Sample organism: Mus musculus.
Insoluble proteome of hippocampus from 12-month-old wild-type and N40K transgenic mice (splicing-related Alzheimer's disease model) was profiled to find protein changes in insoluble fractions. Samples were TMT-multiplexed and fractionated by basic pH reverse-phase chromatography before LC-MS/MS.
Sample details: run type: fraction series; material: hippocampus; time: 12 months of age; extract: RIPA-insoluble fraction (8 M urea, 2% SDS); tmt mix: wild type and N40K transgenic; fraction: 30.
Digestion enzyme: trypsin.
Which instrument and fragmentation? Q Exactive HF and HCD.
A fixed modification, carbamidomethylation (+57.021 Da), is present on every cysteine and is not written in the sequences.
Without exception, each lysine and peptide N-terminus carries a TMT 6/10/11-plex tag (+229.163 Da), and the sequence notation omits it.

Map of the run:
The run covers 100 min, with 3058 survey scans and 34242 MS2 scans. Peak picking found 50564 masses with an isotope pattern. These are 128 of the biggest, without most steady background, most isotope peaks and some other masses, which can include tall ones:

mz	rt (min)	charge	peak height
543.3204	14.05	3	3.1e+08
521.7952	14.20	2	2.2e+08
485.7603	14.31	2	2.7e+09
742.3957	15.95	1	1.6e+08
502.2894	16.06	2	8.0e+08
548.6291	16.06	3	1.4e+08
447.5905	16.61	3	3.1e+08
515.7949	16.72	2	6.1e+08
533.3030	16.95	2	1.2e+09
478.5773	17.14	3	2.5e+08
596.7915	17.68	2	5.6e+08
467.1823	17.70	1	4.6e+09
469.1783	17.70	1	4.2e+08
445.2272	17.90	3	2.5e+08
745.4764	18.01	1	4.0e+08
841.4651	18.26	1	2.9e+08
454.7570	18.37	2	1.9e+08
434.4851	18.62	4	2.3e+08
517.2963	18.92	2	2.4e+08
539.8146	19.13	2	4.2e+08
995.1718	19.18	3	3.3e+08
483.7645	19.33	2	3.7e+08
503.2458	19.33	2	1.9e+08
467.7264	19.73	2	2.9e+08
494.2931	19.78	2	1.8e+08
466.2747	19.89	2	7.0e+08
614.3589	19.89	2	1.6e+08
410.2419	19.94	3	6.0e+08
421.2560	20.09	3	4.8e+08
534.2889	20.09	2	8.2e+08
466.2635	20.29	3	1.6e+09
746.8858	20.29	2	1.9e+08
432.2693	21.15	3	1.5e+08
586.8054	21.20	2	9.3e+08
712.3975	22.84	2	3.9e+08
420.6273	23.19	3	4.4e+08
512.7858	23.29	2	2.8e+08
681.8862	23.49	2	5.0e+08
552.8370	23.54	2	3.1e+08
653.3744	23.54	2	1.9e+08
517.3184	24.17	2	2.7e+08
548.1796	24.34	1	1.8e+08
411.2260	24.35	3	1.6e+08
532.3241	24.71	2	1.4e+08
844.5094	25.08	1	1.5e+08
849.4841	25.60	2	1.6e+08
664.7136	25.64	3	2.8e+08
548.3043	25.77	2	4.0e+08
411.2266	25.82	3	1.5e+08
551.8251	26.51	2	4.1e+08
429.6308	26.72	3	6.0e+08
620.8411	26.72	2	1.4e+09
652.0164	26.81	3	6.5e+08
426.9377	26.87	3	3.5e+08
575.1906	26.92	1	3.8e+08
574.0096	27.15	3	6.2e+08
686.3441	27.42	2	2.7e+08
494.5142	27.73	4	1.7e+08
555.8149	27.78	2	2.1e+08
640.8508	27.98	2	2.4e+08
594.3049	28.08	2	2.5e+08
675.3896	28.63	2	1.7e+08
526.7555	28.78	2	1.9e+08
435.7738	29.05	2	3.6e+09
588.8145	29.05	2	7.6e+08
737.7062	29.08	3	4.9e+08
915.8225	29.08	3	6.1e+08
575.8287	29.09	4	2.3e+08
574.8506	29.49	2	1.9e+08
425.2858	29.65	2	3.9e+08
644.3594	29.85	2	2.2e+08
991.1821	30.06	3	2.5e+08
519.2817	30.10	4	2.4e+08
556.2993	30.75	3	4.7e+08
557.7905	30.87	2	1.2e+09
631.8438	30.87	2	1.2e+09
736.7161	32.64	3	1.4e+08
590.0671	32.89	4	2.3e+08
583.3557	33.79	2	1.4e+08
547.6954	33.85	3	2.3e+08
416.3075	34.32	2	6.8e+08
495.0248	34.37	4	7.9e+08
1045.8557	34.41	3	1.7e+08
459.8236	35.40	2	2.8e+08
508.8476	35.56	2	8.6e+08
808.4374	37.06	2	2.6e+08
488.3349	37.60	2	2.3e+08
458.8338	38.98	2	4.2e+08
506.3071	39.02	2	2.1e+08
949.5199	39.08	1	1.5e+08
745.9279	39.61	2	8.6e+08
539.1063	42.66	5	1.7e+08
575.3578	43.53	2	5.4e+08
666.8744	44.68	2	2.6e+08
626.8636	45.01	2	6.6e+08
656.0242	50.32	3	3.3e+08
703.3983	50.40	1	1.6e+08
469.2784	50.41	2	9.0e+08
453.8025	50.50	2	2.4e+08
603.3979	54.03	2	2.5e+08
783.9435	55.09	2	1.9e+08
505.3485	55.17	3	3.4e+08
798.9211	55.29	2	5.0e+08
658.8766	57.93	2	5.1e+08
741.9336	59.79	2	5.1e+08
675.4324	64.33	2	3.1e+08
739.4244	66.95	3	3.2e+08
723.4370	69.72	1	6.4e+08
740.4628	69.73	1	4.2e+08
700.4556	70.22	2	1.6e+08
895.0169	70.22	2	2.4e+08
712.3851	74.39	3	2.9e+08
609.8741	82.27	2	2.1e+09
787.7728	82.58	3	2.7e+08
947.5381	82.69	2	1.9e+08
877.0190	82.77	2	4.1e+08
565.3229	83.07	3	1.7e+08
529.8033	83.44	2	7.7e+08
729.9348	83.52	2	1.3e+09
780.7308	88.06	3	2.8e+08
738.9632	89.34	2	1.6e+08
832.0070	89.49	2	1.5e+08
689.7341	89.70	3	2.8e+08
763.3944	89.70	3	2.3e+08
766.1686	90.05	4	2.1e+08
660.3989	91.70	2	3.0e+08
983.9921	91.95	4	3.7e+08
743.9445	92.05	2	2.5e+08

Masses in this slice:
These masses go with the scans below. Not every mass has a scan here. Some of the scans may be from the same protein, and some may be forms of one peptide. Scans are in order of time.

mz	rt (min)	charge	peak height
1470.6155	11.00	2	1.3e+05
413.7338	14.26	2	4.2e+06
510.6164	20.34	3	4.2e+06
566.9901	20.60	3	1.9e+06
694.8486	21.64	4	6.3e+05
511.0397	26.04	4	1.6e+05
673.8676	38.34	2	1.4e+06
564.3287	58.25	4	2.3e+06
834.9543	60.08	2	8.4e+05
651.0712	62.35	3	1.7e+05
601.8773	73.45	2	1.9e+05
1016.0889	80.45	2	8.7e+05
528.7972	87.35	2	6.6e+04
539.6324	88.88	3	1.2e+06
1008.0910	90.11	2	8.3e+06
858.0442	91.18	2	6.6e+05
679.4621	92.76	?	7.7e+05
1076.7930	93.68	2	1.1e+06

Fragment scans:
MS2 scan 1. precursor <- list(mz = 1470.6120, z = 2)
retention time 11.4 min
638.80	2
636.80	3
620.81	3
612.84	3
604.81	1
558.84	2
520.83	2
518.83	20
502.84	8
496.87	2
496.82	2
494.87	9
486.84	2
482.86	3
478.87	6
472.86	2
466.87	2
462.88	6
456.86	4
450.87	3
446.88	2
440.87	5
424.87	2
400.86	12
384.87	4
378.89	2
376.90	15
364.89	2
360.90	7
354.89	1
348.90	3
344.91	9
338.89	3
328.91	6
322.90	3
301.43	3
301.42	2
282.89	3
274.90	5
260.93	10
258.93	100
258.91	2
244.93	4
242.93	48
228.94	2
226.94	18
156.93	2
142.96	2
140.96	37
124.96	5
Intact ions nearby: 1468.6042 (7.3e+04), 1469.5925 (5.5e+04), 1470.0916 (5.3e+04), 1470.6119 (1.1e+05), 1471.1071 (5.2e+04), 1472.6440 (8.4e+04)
Top hit: no reliable match

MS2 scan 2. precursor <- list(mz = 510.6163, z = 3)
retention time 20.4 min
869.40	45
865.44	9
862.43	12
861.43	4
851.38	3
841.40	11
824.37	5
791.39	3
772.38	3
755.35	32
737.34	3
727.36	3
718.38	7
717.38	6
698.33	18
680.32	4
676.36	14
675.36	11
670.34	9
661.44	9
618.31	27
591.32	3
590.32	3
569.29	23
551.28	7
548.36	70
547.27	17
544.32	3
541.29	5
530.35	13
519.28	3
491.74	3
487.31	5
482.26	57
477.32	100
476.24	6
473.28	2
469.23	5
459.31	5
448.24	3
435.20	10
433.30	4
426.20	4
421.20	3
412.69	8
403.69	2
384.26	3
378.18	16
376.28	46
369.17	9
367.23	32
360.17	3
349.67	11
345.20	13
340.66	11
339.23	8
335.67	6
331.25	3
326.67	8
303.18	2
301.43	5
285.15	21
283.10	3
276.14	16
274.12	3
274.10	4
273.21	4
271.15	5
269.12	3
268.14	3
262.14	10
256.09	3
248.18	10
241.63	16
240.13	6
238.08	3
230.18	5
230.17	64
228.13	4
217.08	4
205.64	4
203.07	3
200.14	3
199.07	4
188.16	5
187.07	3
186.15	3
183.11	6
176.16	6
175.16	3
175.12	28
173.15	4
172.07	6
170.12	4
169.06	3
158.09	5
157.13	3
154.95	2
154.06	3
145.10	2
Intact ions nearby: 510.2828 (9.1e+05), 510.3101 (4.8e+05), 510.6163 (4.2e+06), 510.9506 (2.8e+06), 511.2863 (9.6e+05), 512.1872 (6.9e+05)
Top hit: HDSEGNLATK (prob. 99%)
Labelled peaks: int. EG-H2O 169.06 | int. GN 172.07 | int. EG 187.07 | int. SE-H2O 199.07 | int. NL-CO 200.14 | int. DS 203.07 | int. SE 217.08 | int. NL 228.13 | cleaved tag 230.17 | b2^2 241.63 | int. SEG-H2O 256.09 | int. SEG 274.10 | b3-H2O^2 276.14 | b3^2 285.15 | a1 339.23 | b4-H2O^2 340.66 | b4^2 349.67 | b1 367.23 | b5-H2O^2 369.17 | y1 376.28 | b5^2 378.18 | b6-H2O^2 426.20 | b6^2 435.20 | y2-H2O 459.31 | y2 477.32 | b2 482.26 | b7^2 491.74 | y3-H2O 530.35 | a3 541.29 | y3 548.36 | b3-H2O 551.28 | b3 569.29 | y4 661.44 | a4 670.34 | b4-H2O 680.32 | b4 698.33 | a5 727.36 | b5-H2O 737.34 | b5 755.35 | a6 841.40 | b6-H2O 851.38 | b6 869.40

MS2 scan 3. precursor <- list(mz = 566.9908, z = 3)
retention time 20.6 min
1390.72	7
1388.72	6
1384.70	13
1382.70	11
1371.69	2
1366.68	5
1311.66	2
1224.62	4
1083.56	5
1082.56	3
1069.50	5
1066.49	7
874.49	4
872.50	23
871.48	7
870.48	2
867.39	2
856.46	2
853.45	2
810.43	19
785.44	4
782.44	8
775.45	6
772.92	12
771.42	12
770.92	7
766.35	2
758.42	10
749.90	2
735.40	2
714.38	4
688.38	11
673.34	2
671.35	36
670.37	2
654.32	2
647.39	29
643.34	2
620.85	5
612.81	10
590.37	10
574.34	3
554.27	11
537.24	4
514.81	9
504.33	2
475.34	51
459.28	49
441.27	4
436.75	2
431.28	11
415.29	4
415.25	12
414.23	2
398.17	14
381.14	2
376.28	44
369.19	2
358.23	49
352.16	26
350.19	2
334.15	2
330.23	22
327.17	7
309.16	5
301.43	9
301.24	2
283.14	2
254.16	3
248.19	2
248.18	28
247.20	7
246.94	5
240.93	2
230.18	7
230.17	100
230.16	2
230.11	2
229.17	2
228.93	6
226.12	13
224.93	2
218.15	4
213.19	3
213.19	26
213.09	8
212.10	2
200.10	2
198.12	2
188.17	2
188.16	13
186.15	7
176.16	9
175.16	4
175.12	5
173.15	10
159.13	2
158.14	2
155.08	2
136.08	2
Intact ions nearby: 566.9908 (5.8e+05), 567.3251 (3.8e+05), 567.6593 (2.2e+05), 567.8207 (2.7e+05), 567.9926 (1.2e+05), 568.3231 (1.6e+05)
Top hit: QTPDRPQGDVK (prob. 99%)
Labelled peaks: int. PQ-CO 198.12 | int. PD 213.09 | int. PQ 226.12 | cleaved tag 230.17 | int. RP 254.16 | int. PQG 283.14 | a1 330.23 | b1 358.23 | int. PDR 369.19 | y1 376.28 | int. PQGD 398.17 | b5^2 414.23 | a2 431.28 | y6^2 436.75 | b2-H2O 441.27 | b2 459.28 | y2 475.34 | y7^2 514.81 | y3 590.37 | b9^2 612.81 | y9^2 620.85 | y4 647.39 | b4-NH3 654.32 | b4 671.35 | y5-NH3 758.42 | y5 775.45 | b5-NH3 810.43 | y6 872.50 | b9 1224.62

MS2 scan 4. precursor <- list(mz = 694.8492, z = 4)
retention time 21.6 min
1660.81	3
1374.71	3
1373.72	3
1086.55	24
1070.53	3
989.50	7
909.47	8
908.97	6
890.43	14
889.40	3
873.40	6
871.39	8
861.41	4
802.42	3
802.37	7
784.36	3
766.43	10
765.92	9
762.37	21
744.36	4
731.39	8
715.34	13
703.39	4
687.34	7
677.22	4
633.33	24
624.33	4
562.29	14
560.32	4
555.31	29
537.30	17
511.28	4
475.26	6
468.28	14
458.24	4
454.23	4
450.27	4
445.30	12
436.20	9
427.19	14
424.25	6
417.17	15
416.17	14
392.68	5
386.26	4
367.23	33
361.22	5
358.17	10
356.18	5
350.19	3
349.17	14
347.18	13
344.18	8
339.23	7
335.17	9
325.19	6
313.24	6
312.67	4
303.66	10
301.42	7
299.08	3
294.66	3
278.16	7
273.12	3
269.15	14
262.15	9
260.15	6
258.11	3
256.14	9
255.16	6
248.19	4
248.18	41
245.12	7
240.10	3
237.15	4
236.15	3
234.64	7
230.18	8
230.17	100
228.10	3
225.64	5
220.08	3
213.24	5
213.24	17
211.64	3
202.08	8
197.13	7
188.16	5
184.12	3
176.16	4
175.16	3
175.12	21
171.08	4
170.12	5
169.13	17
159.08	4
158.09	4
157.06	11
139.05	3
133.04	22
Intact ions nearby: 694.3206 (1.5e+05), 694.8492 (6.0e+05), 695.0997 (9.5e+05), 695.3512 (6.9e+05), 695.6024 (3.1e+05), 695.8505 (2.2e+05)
Top hit: HTSCSSAGNDSKPVQEASNVSR (prob. 99%)
Labelled peaks: imm. C(cam) 133.04 | y1-NH3 158.09 | int. SA 159.08 | int. PV-CO 169.13 | y1 175.12 | b1^2 184.12 | int. PV 197.13 | int. SN 202.08 | b2-H2O^2 225.64 | cleaved tag 230.17 | b2^2 234.64 | int. QE-H2O 240.10 | y2-NH3 245.12 | int. QE 258.11 | y2 262.15 | b3-H2O^2 269.15 | int. ASN 273.12 | b3^2 278.16 | int. PVQ 325.19 | a1 339.23 | b4-H2O^2 349.17 | b4^2 358.17 | y3 361.22 | b1 367.23 | b5-H2O^2 392.68 | b6-H2O^2 436.20 | int. SK 445.30 | b2-H2O 450.27 | int. PVQE 454.23 | y4-NH3 458.24 | b2 468.28 | y4 475.26 | b3-H2O 537.30 | b3 555.31 | int. DSK 560.32 | y5 562.29 | y6 633.33 | a4 687.34 | b4 715.34 | y7-H2O 744.36 | y7 762.37 | y12^2 765.92 | y12^2 isotope 766.43 | b5-H2O 784.36 | b5 802.37 | a6 861.41 | b6-H2O 871.39 | y8-NH3 873.40 | b6 889.40 | y8 890.43 | y15^2 908.97 | y15^2 isotope 909.47 | y9 989.50 | y10 1086.55

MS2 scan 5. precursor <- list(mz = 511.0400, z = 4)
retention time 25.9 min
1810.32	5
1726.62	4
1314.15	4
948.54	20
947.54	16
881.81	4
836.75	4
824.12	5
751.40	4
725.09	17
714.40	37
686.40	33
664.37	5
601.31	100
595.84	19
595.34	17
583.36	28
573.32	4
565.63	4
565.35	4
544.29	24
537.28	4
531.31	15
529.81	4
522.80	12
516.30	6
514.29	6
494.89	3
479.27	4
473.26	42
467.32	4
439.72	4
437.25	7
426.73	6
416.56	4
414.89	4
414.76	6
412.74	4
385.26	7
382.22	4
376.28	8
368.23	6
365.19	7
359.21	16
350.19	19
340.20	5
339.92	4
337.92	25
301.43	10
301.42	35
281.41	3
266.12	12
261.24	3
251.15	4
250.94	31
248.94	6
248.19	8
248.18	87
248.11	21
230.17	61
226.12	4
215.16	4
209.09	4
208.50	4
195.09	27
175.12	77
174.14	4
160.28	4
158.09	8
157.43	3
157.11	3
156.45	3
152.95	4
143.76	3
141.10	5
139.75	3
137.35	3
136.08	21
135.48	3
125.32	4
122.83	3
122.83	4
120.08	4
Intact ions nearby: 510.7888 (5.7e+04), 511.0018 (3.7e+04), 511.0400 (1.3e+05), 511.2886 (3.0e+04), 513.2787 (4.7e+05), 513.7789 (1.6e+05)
Top hit: ENAGLHGAPPQRPTPLR isolated at M+1 (prob. 99%)
Labelled peaks: y1-H2O 157.11 | y1-NH3 158.09 | y1 175.12 | int. GAP 226.12 | cleaved tag 230.17 | int. HGA 266.12 | b1 359.21 | int. GLHG 365.19 | y3-NH3 368.23 | int. PQR 382.22 | y3 385.26 | b2 473.26 | int. PPQR 479.27 | a3 516.30 | y9-NH3^2 522.80 | y9^2 531.31 | b3 544.29 | y5-H2O 565.35 | a4 573.32 | y5 583.36 | y11^2 595.34 | y11^2 isotope 595.84 | b4 601.31 | a5 686.40 | b5 714.40 | y8-NH3 947.54 | y8-NH3 isotope 948.54

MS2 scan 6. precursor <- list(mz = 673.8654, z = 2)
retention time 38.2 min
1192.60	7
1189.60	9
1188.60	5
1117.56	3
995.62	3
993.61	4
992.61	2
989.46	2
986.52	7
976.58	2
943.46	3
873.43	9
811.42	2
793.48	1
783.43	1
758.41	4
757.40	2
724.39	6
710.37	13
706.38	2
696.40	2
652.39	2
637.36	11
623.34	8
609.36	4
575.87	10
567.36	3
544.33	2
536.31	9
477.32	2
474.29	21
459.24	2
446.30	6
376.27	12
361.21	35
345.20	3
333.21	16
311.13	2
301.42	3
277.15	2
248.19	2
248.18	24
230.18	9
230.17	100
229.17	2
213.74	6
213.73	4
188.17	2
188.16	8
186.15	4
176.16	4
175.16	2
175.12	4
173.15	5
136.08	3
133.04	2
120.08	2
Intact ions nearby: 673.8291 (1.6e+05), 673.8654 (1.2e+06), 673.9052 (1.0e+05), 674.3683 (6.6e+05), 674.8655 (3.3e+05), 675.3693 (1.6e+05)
Top hit: MLYSSCK (prob. 99%)
Labelled peaks: imm. C(cam) 133.04 | imm. Y 136.08 | cleaved tag 230.17 | a1 333.21 | b1 361.21 | y1 376.27 | a2 446.30 | b2 474.29 | y2 536.31 | a3 609.36 | y3 623.34 | b3 637.36 | a4 696.40 | b4-H2O 706.38 | y4 710.37 | b4 724.39 | a5 783.43 | b5 811.42 | y5 873.43 | y6 986.52

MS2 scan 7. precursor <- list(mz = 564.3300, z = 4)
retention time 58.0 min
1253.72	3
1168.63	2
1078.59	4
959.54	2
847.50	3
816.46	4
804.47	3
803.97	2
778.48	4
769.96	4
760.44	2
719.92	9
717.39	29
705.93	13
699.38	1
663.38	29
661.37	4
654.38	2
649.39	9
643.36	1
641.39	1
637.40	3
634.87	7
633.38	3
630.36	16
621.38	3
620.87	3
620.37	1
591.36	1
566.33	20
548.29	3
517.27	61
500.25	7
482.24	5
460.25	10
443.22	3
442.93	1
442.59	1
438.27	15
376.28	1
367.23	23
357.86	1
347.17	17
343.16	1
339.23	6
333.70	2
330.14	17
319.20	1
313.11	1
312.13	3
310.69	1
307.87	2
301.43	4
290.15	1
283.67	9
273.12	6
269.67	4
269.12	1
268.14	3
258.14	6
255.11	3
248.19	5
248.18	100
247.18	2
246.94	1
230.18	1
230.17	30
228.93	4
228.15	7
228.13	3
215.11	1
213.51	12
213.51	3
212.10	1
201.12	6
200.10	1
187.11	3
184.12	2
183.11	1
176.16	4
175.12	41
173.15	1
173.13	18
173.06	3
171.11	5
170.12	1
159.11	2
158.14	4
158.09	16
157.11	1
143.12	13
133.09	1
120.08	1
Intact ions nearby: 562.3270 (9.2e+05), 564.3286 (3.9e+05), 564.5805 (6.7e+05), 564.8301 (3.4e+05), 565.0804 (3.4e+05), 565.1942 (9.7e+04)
Top hit: no confident match

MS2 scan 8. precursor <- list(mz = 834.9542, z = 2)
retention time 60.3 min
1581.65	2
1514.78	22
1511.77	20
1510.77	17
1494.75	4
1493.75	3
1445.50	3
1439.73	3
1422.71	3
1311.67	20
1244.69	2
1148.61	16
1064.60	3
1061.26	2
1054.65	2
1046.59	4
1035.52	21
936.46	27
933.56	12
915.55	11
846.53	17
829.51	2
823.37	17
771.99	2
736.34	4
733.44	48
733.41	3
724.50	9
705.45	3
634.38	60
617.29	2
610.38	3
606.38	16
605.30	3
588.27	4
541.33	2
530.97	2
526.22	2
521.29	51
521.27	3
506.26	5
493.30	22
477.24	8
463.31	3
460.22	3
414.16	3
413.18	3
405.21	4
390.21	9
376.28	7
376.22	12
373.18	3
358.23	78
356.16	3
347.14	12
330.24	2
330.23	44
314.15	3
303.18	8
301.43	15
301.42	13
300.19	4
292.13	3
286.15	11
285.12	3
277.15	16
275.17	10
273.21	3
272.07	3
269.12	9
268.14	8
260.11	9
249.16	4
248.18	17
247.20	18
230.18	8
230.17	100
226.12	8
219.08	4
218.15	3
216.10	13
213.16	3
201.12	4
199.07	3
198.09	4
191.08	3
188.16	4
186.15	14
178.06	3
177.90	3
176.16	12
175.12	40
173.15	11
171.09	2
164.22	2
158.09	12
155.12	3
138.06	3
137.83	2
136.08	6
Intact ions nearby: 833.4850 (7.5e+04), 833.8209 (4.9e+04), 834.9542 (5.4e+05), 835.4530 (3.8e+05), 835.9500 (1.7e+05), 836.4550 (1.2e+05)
Top hit: QYLVLSMQSSQR (prob. 99%)
Labelled peaks: imm. Y 136.08 | y1-NH3 158.09 | y1 175.12 | int. SM-CO 191.08 | int. QS-H2O 198.09 | int. LS 201.12 | int. LV 213.16 | int. QS 216.10 | int. SM 219.08 | cleaved tag 230.17 | int. YL-CO 249.16 | int. MQ 260.11 | int. YL 277.15 | y2-NH3 286.15 | int. VLS 300.19 | y2 303.18 | a1 330.23 | int. SMQ 347.14 | b1 358.23 | y3-NH3 373.18 | int. YLV 376.22 | y3 390.21 | y4-NH3 460.22 | y4 477.24 | a2 493.30 | b2 521.29 | y5-NH3 588.27 | y5 605.30 | a3 606.38 | b3 634.38 | a4 705.45 | b4 733.44 | y6 736.34 | y7 823.37 | b5-NH3 829.51 | b5 846.53 | b6-H2O 915.55 | b6 933.56 | y8 936.46 | y9 1035.52 | b7-H2O 1046.59 | b7 1064.60 | y10 1148.61 | y11 1311.67

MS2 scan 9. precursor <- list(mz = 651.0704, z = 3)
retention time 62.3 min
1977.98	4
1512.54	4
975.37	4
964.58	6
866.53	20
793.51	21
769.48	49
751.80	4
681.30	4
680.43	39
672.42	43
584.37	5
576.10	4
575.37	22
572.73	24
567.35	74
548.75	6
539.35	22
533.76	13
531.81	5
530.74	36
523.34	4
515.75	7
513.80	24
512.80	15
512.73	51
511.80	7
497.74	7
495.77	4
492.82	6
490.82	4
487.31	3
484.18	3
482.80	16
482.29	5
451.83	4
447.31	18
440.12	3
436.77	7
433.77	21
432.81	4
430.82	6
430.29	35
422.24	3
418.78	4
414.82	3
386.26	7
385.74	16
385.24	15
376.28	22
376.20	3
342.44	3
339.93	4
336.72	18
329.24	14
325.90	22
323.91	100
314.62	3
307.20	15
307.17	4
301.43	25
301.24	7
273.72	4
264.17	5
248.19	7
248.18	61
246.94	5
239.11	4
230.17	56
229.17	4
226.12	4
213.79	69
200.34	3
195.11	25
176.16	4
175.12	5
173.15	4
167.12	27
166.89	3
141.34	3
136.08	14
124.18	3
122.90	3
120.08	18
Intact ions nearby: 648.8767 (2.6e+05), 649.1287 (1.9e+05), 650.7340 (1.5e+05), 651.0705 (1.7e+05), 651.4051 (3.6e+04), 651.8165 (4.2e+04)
Top hit: VTHLLPPPPPPQAK isolated at M+1 (prob. 99%)
Labelled peaks: cleaved tag 230.17 | a1 301.24 | b1 329.24 | y4^2 336.72 | y1 376.28 | y5^2 385.24 | y5^2 isotope 385.74 | b2 430.29 | y6^2 433.77 | y2 447.31 | y7^2 482.29 | y7^2 isotope 482.80 | a3 539.35 | b3 567.35 | y3 575.37 | y4 672.42 | b4 680.43 | y5 769.48 | b5 793.51 | y6 866.53

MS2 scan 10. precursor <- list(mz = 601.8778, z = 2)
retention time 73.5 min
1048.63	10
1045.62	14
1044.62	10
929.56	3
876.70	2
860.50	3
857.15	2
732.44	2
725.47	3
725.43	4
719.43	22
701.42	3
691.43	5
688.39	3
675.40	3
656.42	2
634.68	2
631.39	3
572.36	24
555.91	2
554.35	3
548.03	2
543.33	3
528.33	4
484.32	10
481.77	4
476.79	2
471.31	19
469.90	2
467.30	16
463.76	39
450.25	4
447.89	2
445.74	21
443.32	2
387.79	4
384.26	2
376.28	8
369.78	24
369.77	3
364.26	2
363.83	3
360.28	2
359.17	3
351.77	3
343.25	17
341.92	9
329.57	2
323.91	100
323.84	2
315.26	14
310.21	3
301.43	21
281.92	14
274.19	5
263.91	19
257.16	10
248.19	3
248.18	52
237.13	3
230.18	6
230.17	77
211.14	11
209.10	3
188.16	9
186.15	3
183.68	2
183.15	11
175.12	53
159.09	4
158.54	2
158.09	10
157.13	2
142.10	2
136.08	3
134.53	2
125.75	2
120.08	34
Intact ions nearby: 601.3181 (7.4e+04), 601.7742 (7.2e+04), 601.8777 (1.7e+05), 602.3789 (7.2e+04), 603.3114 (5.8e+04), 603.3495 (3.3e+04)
Top hit: LQTFPLVR (prob. 99%)
Labelled peaks: imm. F 120.08 | y1-NH3 158.09 | y1 175.12 | cleaved tag 230.17 | y2-NH3 257.16 | y2 274.19 | int. PLV 310.21 | a1 315.26 | b1 343.25 | a2 443.32 | y4-NH3 467.30 | b2 471.31 | y4 484.32 | b3-H2O 554.35 | b3 572.36 | y5 631.39 | a4 691.43 | b4-H2O 701.42 | b4 719.43 | y6 732.44 | y7 860.50 | b6 929.56

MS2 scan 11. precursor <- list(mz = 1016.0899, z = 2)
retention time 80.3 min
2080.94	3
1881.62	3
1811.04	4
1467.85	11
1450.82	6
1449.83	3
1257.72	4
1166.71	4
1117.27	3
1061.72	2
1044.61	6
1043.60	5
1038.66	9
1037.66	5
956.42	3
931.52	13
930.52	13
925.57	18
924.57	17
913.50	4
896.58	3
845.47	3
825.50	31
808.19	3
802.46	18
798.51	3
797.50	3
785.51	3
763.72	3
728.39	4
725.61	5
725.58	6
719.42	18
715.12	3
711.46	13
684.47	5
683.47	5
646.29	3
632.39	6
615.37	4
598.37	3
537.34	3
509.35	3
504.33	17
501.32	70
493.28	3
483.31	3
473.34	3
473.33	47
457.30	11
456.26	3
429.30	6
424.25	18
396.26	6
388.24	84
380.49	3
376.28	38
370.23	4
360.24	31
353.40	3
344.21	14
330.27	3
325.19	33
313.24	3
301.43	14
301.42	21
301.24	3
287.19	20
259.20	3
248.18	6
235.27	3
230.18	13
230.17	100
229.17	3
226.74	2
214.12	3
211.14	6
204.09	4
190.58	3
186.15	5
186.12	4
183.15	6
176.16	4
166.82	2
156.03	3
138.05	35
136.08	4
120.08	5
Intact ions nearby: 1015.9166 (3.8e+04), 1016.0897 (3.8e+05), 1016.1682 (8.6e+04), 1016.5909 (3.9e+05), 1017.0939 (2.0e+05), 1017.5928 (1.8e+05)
Top hit: GTLPLNVIQM(ox)SQQK (prob. 99%)
Labelled peaks: int. LP-CO 183.15 | int. NV-CO 186.12 | int. LP 211.14 | int. NV 214.12 | cleaved tag 230.17 | a1 259.20 | b1 287.19 | int. PLN 325.19 | a2 360.24 | b2-H2O 370.23 | y1 376.28 | b2 388.24 | int. PLNV 424.25 | a3 473.33 | b3-H2O 483.31 | b3 501.32 | y2 504.33 | int. PLNVI 537.34 | b4 598.37 | y3-NH3 615.37 | y3 632.39 | a5 683.47 | b5 711.46 | y4 719.42 | a6 797.50 | y5-CH4SO 802.46 | b6 825.50 | a7 896.58 | b7 924.57 | b7 isotope 925.57 | y6-CH4SO 930.52 | y6-CH4SO isotope 931.52 | b8 1037.66 | y7-CH4SO 1043.60 | y7-CH4SO isotope 1044.61

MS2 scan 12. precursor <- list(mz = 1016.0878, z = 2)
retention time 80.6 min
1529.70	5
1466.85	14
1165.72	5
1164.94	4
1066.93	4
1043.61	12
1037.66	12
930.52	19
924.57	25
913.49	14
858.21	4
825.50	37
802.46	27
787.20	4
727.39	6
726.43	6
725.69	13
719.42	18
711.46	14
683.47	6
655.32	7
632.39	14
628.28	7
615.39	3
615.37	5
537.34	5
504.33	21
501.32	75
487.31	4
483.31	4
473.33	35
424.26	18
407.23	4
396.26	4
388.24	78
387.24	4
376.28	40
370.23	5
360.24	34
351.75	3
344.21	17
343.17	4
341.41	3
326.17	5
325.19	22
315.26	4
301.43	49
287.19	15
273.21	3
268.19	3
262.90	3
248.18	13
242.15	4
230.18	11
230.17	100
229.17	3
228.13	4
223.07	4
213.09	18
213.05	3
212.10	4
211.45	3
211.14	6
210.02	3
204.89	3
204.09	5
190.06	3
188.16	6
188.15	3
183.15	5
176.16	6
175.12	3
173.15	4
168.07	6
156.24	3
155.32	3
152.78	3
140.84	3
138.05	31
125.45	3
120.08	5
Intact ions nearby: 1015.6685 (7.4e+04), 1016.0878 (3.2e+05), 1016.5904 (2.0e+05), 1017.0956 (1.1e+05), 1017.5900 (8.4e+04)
The same precursor as scan 11 and at about the same time. Shared peaks include that scan's b5, b6, b7, b8, y1, y2, y3 and y4.
Top hit: GTLPLNVIQM(ox)SQQK (prob. 99%)
Labelled peaks: int. LP-CO 183.15 | int. LP 211.14 | int. LN 228.13 | cleaved tag 230.17 | int. IQ 242.15 | b1 287.19 | int. PLN 325.19 | a2 360.24 | b2-H2O 370.23 | y1 376.28 | b2 388.24 | int. PLNV 424.26 | a3 473.33 | b3-H2O 483.31 | y2-NH3 487.31 | b3 501.32 | y2 504.33 | int. PLNVI 537.34 | y3-NH3 615.37 | y3 632.39 | a5 683.47 | b5 711.46 | y4 719.42 | y5-CH4SO 802.46 | b6 825.50 | b7 924.57 | y6-CH4SO 930.52 | b8 1037.66 | y7-CH4SO 1043.61 | b9 1165.72 | y11-CH4SO 1466.85

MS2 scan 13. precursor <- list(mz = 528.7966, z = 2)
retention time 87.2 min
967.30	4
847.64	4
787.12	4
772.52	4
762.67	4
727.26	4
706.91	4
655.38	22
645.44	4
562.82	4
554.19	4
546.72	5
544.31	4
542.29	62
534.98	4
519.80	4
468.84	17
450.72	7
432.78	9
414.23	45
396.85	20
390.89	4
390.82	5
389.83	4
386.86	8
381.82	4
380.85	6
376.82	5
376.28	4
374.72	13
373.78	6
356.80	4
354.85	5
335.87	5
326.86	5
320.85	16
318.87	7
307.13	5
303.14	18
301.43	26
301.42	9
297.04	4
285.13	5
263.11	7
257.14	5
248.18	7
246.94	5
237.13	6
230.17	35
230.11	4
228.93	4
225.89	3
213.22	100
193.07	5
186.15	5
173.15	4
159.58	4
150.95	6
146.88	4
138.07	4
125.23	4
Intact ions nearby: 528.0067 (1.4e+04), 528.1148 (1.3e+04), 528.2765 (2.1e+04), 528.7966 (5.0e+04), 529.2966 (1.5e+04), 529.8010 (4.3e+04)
Top hit: no peptide assigned

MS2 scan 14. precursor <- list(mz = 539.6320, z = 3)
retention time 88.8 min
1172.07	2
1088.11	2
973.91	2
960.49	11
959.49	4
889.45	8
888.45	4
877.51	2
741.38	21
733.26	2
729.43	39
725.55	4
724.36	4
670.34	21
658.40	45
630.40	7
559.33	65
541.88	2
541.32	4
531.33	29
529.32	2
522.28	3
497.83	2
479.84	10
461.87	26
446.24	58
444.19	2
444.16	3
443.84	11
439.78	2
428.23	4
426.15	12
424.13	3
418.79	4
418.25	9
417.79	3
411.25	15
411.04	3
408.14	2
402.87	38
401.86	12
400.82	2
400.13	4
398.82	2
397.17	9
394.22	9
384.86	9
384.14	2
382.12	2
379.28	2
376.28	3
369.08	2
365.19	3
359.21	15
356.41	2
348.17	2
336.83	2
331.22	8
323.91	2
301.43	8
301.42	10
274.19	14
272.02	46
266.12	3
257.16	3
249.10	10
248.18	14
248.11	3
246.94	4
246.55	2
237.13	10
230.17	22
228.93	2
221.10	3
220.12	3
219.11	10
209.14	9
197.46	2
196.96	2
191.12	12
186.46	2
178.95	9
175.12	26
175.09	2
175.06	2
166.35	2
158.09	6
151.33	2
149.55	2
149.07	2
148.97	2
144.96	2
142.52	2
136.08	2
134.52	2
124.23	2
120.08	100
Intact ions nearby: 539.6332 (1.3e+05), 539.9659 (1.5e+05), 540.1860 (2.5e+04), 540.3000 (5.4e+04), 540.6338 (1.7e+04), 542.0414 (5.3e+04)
Top hit: ESLVAFAMQHVR (prob. 99%)
Labelled peaks: imm. F 120.08 | y1-NH3 158.09 | y1 175.12 | int. AF-CO 191.12 | int. HV-CO 209.14 | int. AF 219.11 | cleaved tag 230.17 | int. HV 237.13 | y2-NH3 257.16 | int. QH 266.12 | y2 274.19 | a1 331.22 | b1 359.21 | int. QHV 365.19 | y3-NH3 394.22 | int. MQH 397.17 | y3 411.25 | a2 418.25 | b2-H2O 428.23 | b2 446.24 | y4-NH3 522.28 | a3 531.33 | b3-H2O 541.32 | b3 559.33 | a4 630.40 | b4 658.40 | y5 670.34 | y6-NH3 724.36 | b5 729.43 | y6 741.38 | y7 888.45 | y8 959.49

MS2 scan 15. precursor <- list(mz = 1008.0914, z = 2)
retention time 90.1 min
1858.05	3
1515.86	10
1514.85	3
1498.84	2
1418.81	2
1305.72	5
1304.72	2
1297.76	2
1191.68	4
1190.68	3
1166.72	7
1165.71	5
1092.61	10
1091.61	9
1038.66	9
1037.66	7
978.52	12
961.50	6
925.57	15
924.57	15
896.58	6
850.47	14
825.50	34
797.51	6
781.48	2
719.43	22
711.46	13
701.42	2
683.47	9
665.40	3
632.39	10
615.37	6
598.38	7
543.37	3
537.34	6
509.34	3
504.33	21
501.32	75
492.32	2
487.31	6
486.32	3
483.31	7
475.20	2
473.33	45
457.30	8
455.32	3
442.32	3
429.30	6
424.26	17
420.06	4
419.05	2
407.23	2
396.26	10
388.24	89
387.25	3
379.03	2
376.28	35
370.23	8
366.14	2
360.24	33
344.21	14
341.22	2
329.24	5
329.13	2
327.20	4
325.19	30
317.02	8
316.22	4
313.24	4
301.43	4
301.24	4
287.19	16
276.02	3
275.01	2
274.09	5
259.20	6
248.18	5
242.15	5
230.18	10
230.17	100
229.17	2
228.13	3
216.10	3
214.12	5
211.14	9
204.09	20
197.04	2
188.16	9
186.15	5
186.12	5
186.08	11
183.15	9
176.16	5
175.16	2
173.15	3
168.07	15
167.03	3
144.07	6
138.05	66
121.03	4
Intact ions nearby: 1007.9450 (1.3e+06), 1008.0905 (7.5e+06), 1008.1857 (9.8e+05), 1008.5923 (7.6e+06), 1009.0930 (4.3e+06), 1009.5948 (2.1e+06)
Relative to scan 12, the neutral mass is about 15.99 Da lighter. Recurring here: scan 12's b6, b7, b8, b9, y1, y2, y3 and y4.
Top hit: GTLPLNVIQMSQQK (prob. 99%)
Labelled peaks: int. LP-CO 183.15 | int. NV-CO 186.12 | int. LP 211.14 | int. NV 214.12 | int. SQ 216.10 | int. LN 228.13 | cleaved tag 230.17 | int. IQ 242.15 | a1 259.20 | b1 287.19 | int. PLN 325.19 | int. LNV 327.20 | int. VIQ 341.22 | a2 360.24 | b2-H2O 370.23 | y1 376.28 | b2 388.24 | int. PLNV 424.26 | a3 473.33 | int. QMSQ 475.20 | b3-H2O 483.31 | y2-H2O 486.32 | y2-NH3 487.31 | b3 501.32 | y2 504.33 | int. PLNVI 537.34 | b4 598.38 | y3-NH3 615.37 | y3 632.39 | int. PLNVIQ 665.40 | a5 683.47 | y4-H2O 701.42 | b5 711.46 | y4 719.43 | a6 797.51 | b6 825.50 | y5 850.47 | a7 896.58 | b7 924.57 | b7 isotope 925.57 | y6-NH3 961.50 | y6 978.52 | b8 1037.66 | y7 1091.61 | y7 isotope 1092.61 | b9 1165.71 | b9 isotope 1166.72 | y8 1190.68 | y8 isotope 1191.68 | y9 1304.72 | y11 1514.85

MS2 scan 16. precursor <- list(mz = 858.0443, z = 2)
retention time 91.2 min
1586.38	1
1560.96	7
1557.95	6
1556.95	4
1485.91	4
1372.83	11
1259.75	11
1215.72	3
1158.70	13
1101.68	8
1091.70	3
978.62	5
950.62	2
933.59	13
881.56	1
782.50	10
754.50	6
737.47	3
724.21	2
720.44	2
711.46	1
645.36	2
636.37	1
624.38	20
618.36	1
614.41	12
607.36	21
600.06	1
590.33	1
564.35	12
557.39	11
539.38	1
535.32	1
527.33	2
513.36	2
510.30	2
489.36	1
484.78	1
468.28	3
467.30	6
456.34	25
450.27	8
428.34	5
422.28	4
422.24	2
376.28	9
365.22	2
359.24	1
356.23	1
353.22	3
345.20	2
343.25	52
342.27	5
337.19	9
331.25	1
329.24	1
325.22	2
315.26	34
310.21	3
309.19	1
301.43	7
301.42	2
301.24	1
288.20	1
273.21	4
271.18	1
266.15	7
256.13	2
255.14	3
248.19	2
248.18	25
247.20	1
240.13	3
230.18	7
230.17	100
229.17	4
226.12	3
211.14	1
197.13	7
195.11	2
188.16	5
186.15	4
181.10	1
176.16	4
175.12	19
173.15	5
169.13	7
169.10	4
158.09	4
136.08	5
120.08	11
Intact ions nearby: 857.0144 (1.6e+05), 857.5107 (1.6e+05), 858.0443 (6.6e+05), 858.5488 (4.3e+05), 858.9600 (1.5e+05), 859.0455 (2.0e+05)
Top hit: IITGPAPVLPPAALR (prob. 99%)
Labelled peaks: y1-NH3 158.09 | int. PA 169.10 | int. PV-CO 169.13 | y1 175.12 | int. PP 195.11 | int. PV 197.13 | int. LP 211.14 | int. GPA 226.12 | cleaved tag 230.17 | int. PAA 240.13 | int. TGP 256.13 | int. PAP 266.15 | y2-NH3 271.18 | y2 288.20 | int. PVL 310.21 | a1 315.26 | int. PPAA 337.19 | b1 343.25 | int. PAAL 353.22 | y3 359.24 | int. PAPV 365.22 | a2 428.34 | int. PPAAL 450.27 | b2 456.34 | y9^2 467.30 | y5-NH3 510.30 | y5 527.33 | b3-H2O 539.38 | b3 557.39 | y6-NH3 607.36 | b4 614.41 | y6 624.38 | b5 711.46 | y7-NH3 720.44 | y7 737.47 | a6 754.50 | b6 782.50 | y9 933.59 | a8 950.62 | b8 978.62 | b9 1091.70 | y11 1101.68 | y12 1158.70 | y13 1259.75 | y14 1372.83

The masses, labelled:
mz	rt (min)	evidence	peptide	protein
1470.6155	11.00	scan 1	unknown	-
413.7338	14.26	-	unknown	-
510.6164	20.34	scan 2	HDSEGNLATK	Rftn2
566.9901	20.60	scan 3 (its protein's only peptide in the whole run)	QTPDRPQGDVK	Fbrsl1 (rests on one peptide)
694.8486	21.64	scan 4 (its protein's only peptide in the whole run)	HTSCSSAGNDSKPVQEASNVSR	Stim2 (rests on one peptide)
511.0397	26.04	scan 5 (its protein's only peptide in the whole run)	ENAGLHGAPPQRPTPLR isolated at M+1	Fbrsl1 (rests on one peptide)
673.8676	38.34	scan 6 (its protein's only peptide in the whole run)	MLYSSCK	Twf1 (or a close relative) (rests on one peptide)
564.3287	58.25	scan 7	unknown	-
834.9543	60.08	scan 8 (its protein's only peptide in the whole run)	QYLVLSMQSSQR	Pnoc (rests on one peptide)
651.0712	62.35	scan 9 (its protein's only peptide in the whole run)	VTHLLPPPPPPQAK isolated at M+1	Ccdc187 (rests on one peptide)
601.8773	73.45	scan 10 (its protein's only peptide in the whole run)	LQTFPLVR	Dnal4 (rests on one peptide)
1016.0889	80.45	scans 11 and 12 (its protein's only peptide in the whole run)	GTLPLNVIQM(ox)SQQK	Shisa6 (rests on one peptide)
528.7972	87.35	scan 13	unknown	-
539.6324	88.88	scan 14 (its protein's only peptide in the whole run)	ESLVAFAMQHVR	Dnajc10 (rests on one peptide)
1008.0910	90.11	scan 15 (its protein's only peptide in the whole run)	GTLPLNVIQMSQQK	Shisa6 (rests on one peptide)
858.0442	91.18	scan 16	IITGPAPVLPPAALR	Qki
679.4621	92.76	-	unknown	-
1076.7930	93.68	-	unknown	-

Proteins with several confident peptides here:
- Scans 3 and 5: 2 peptides of Fibrosin-like 1 (Fbrsl1, E9Q9T0). These scans cover residues 45-61 and 845-855 of its 1031 residues.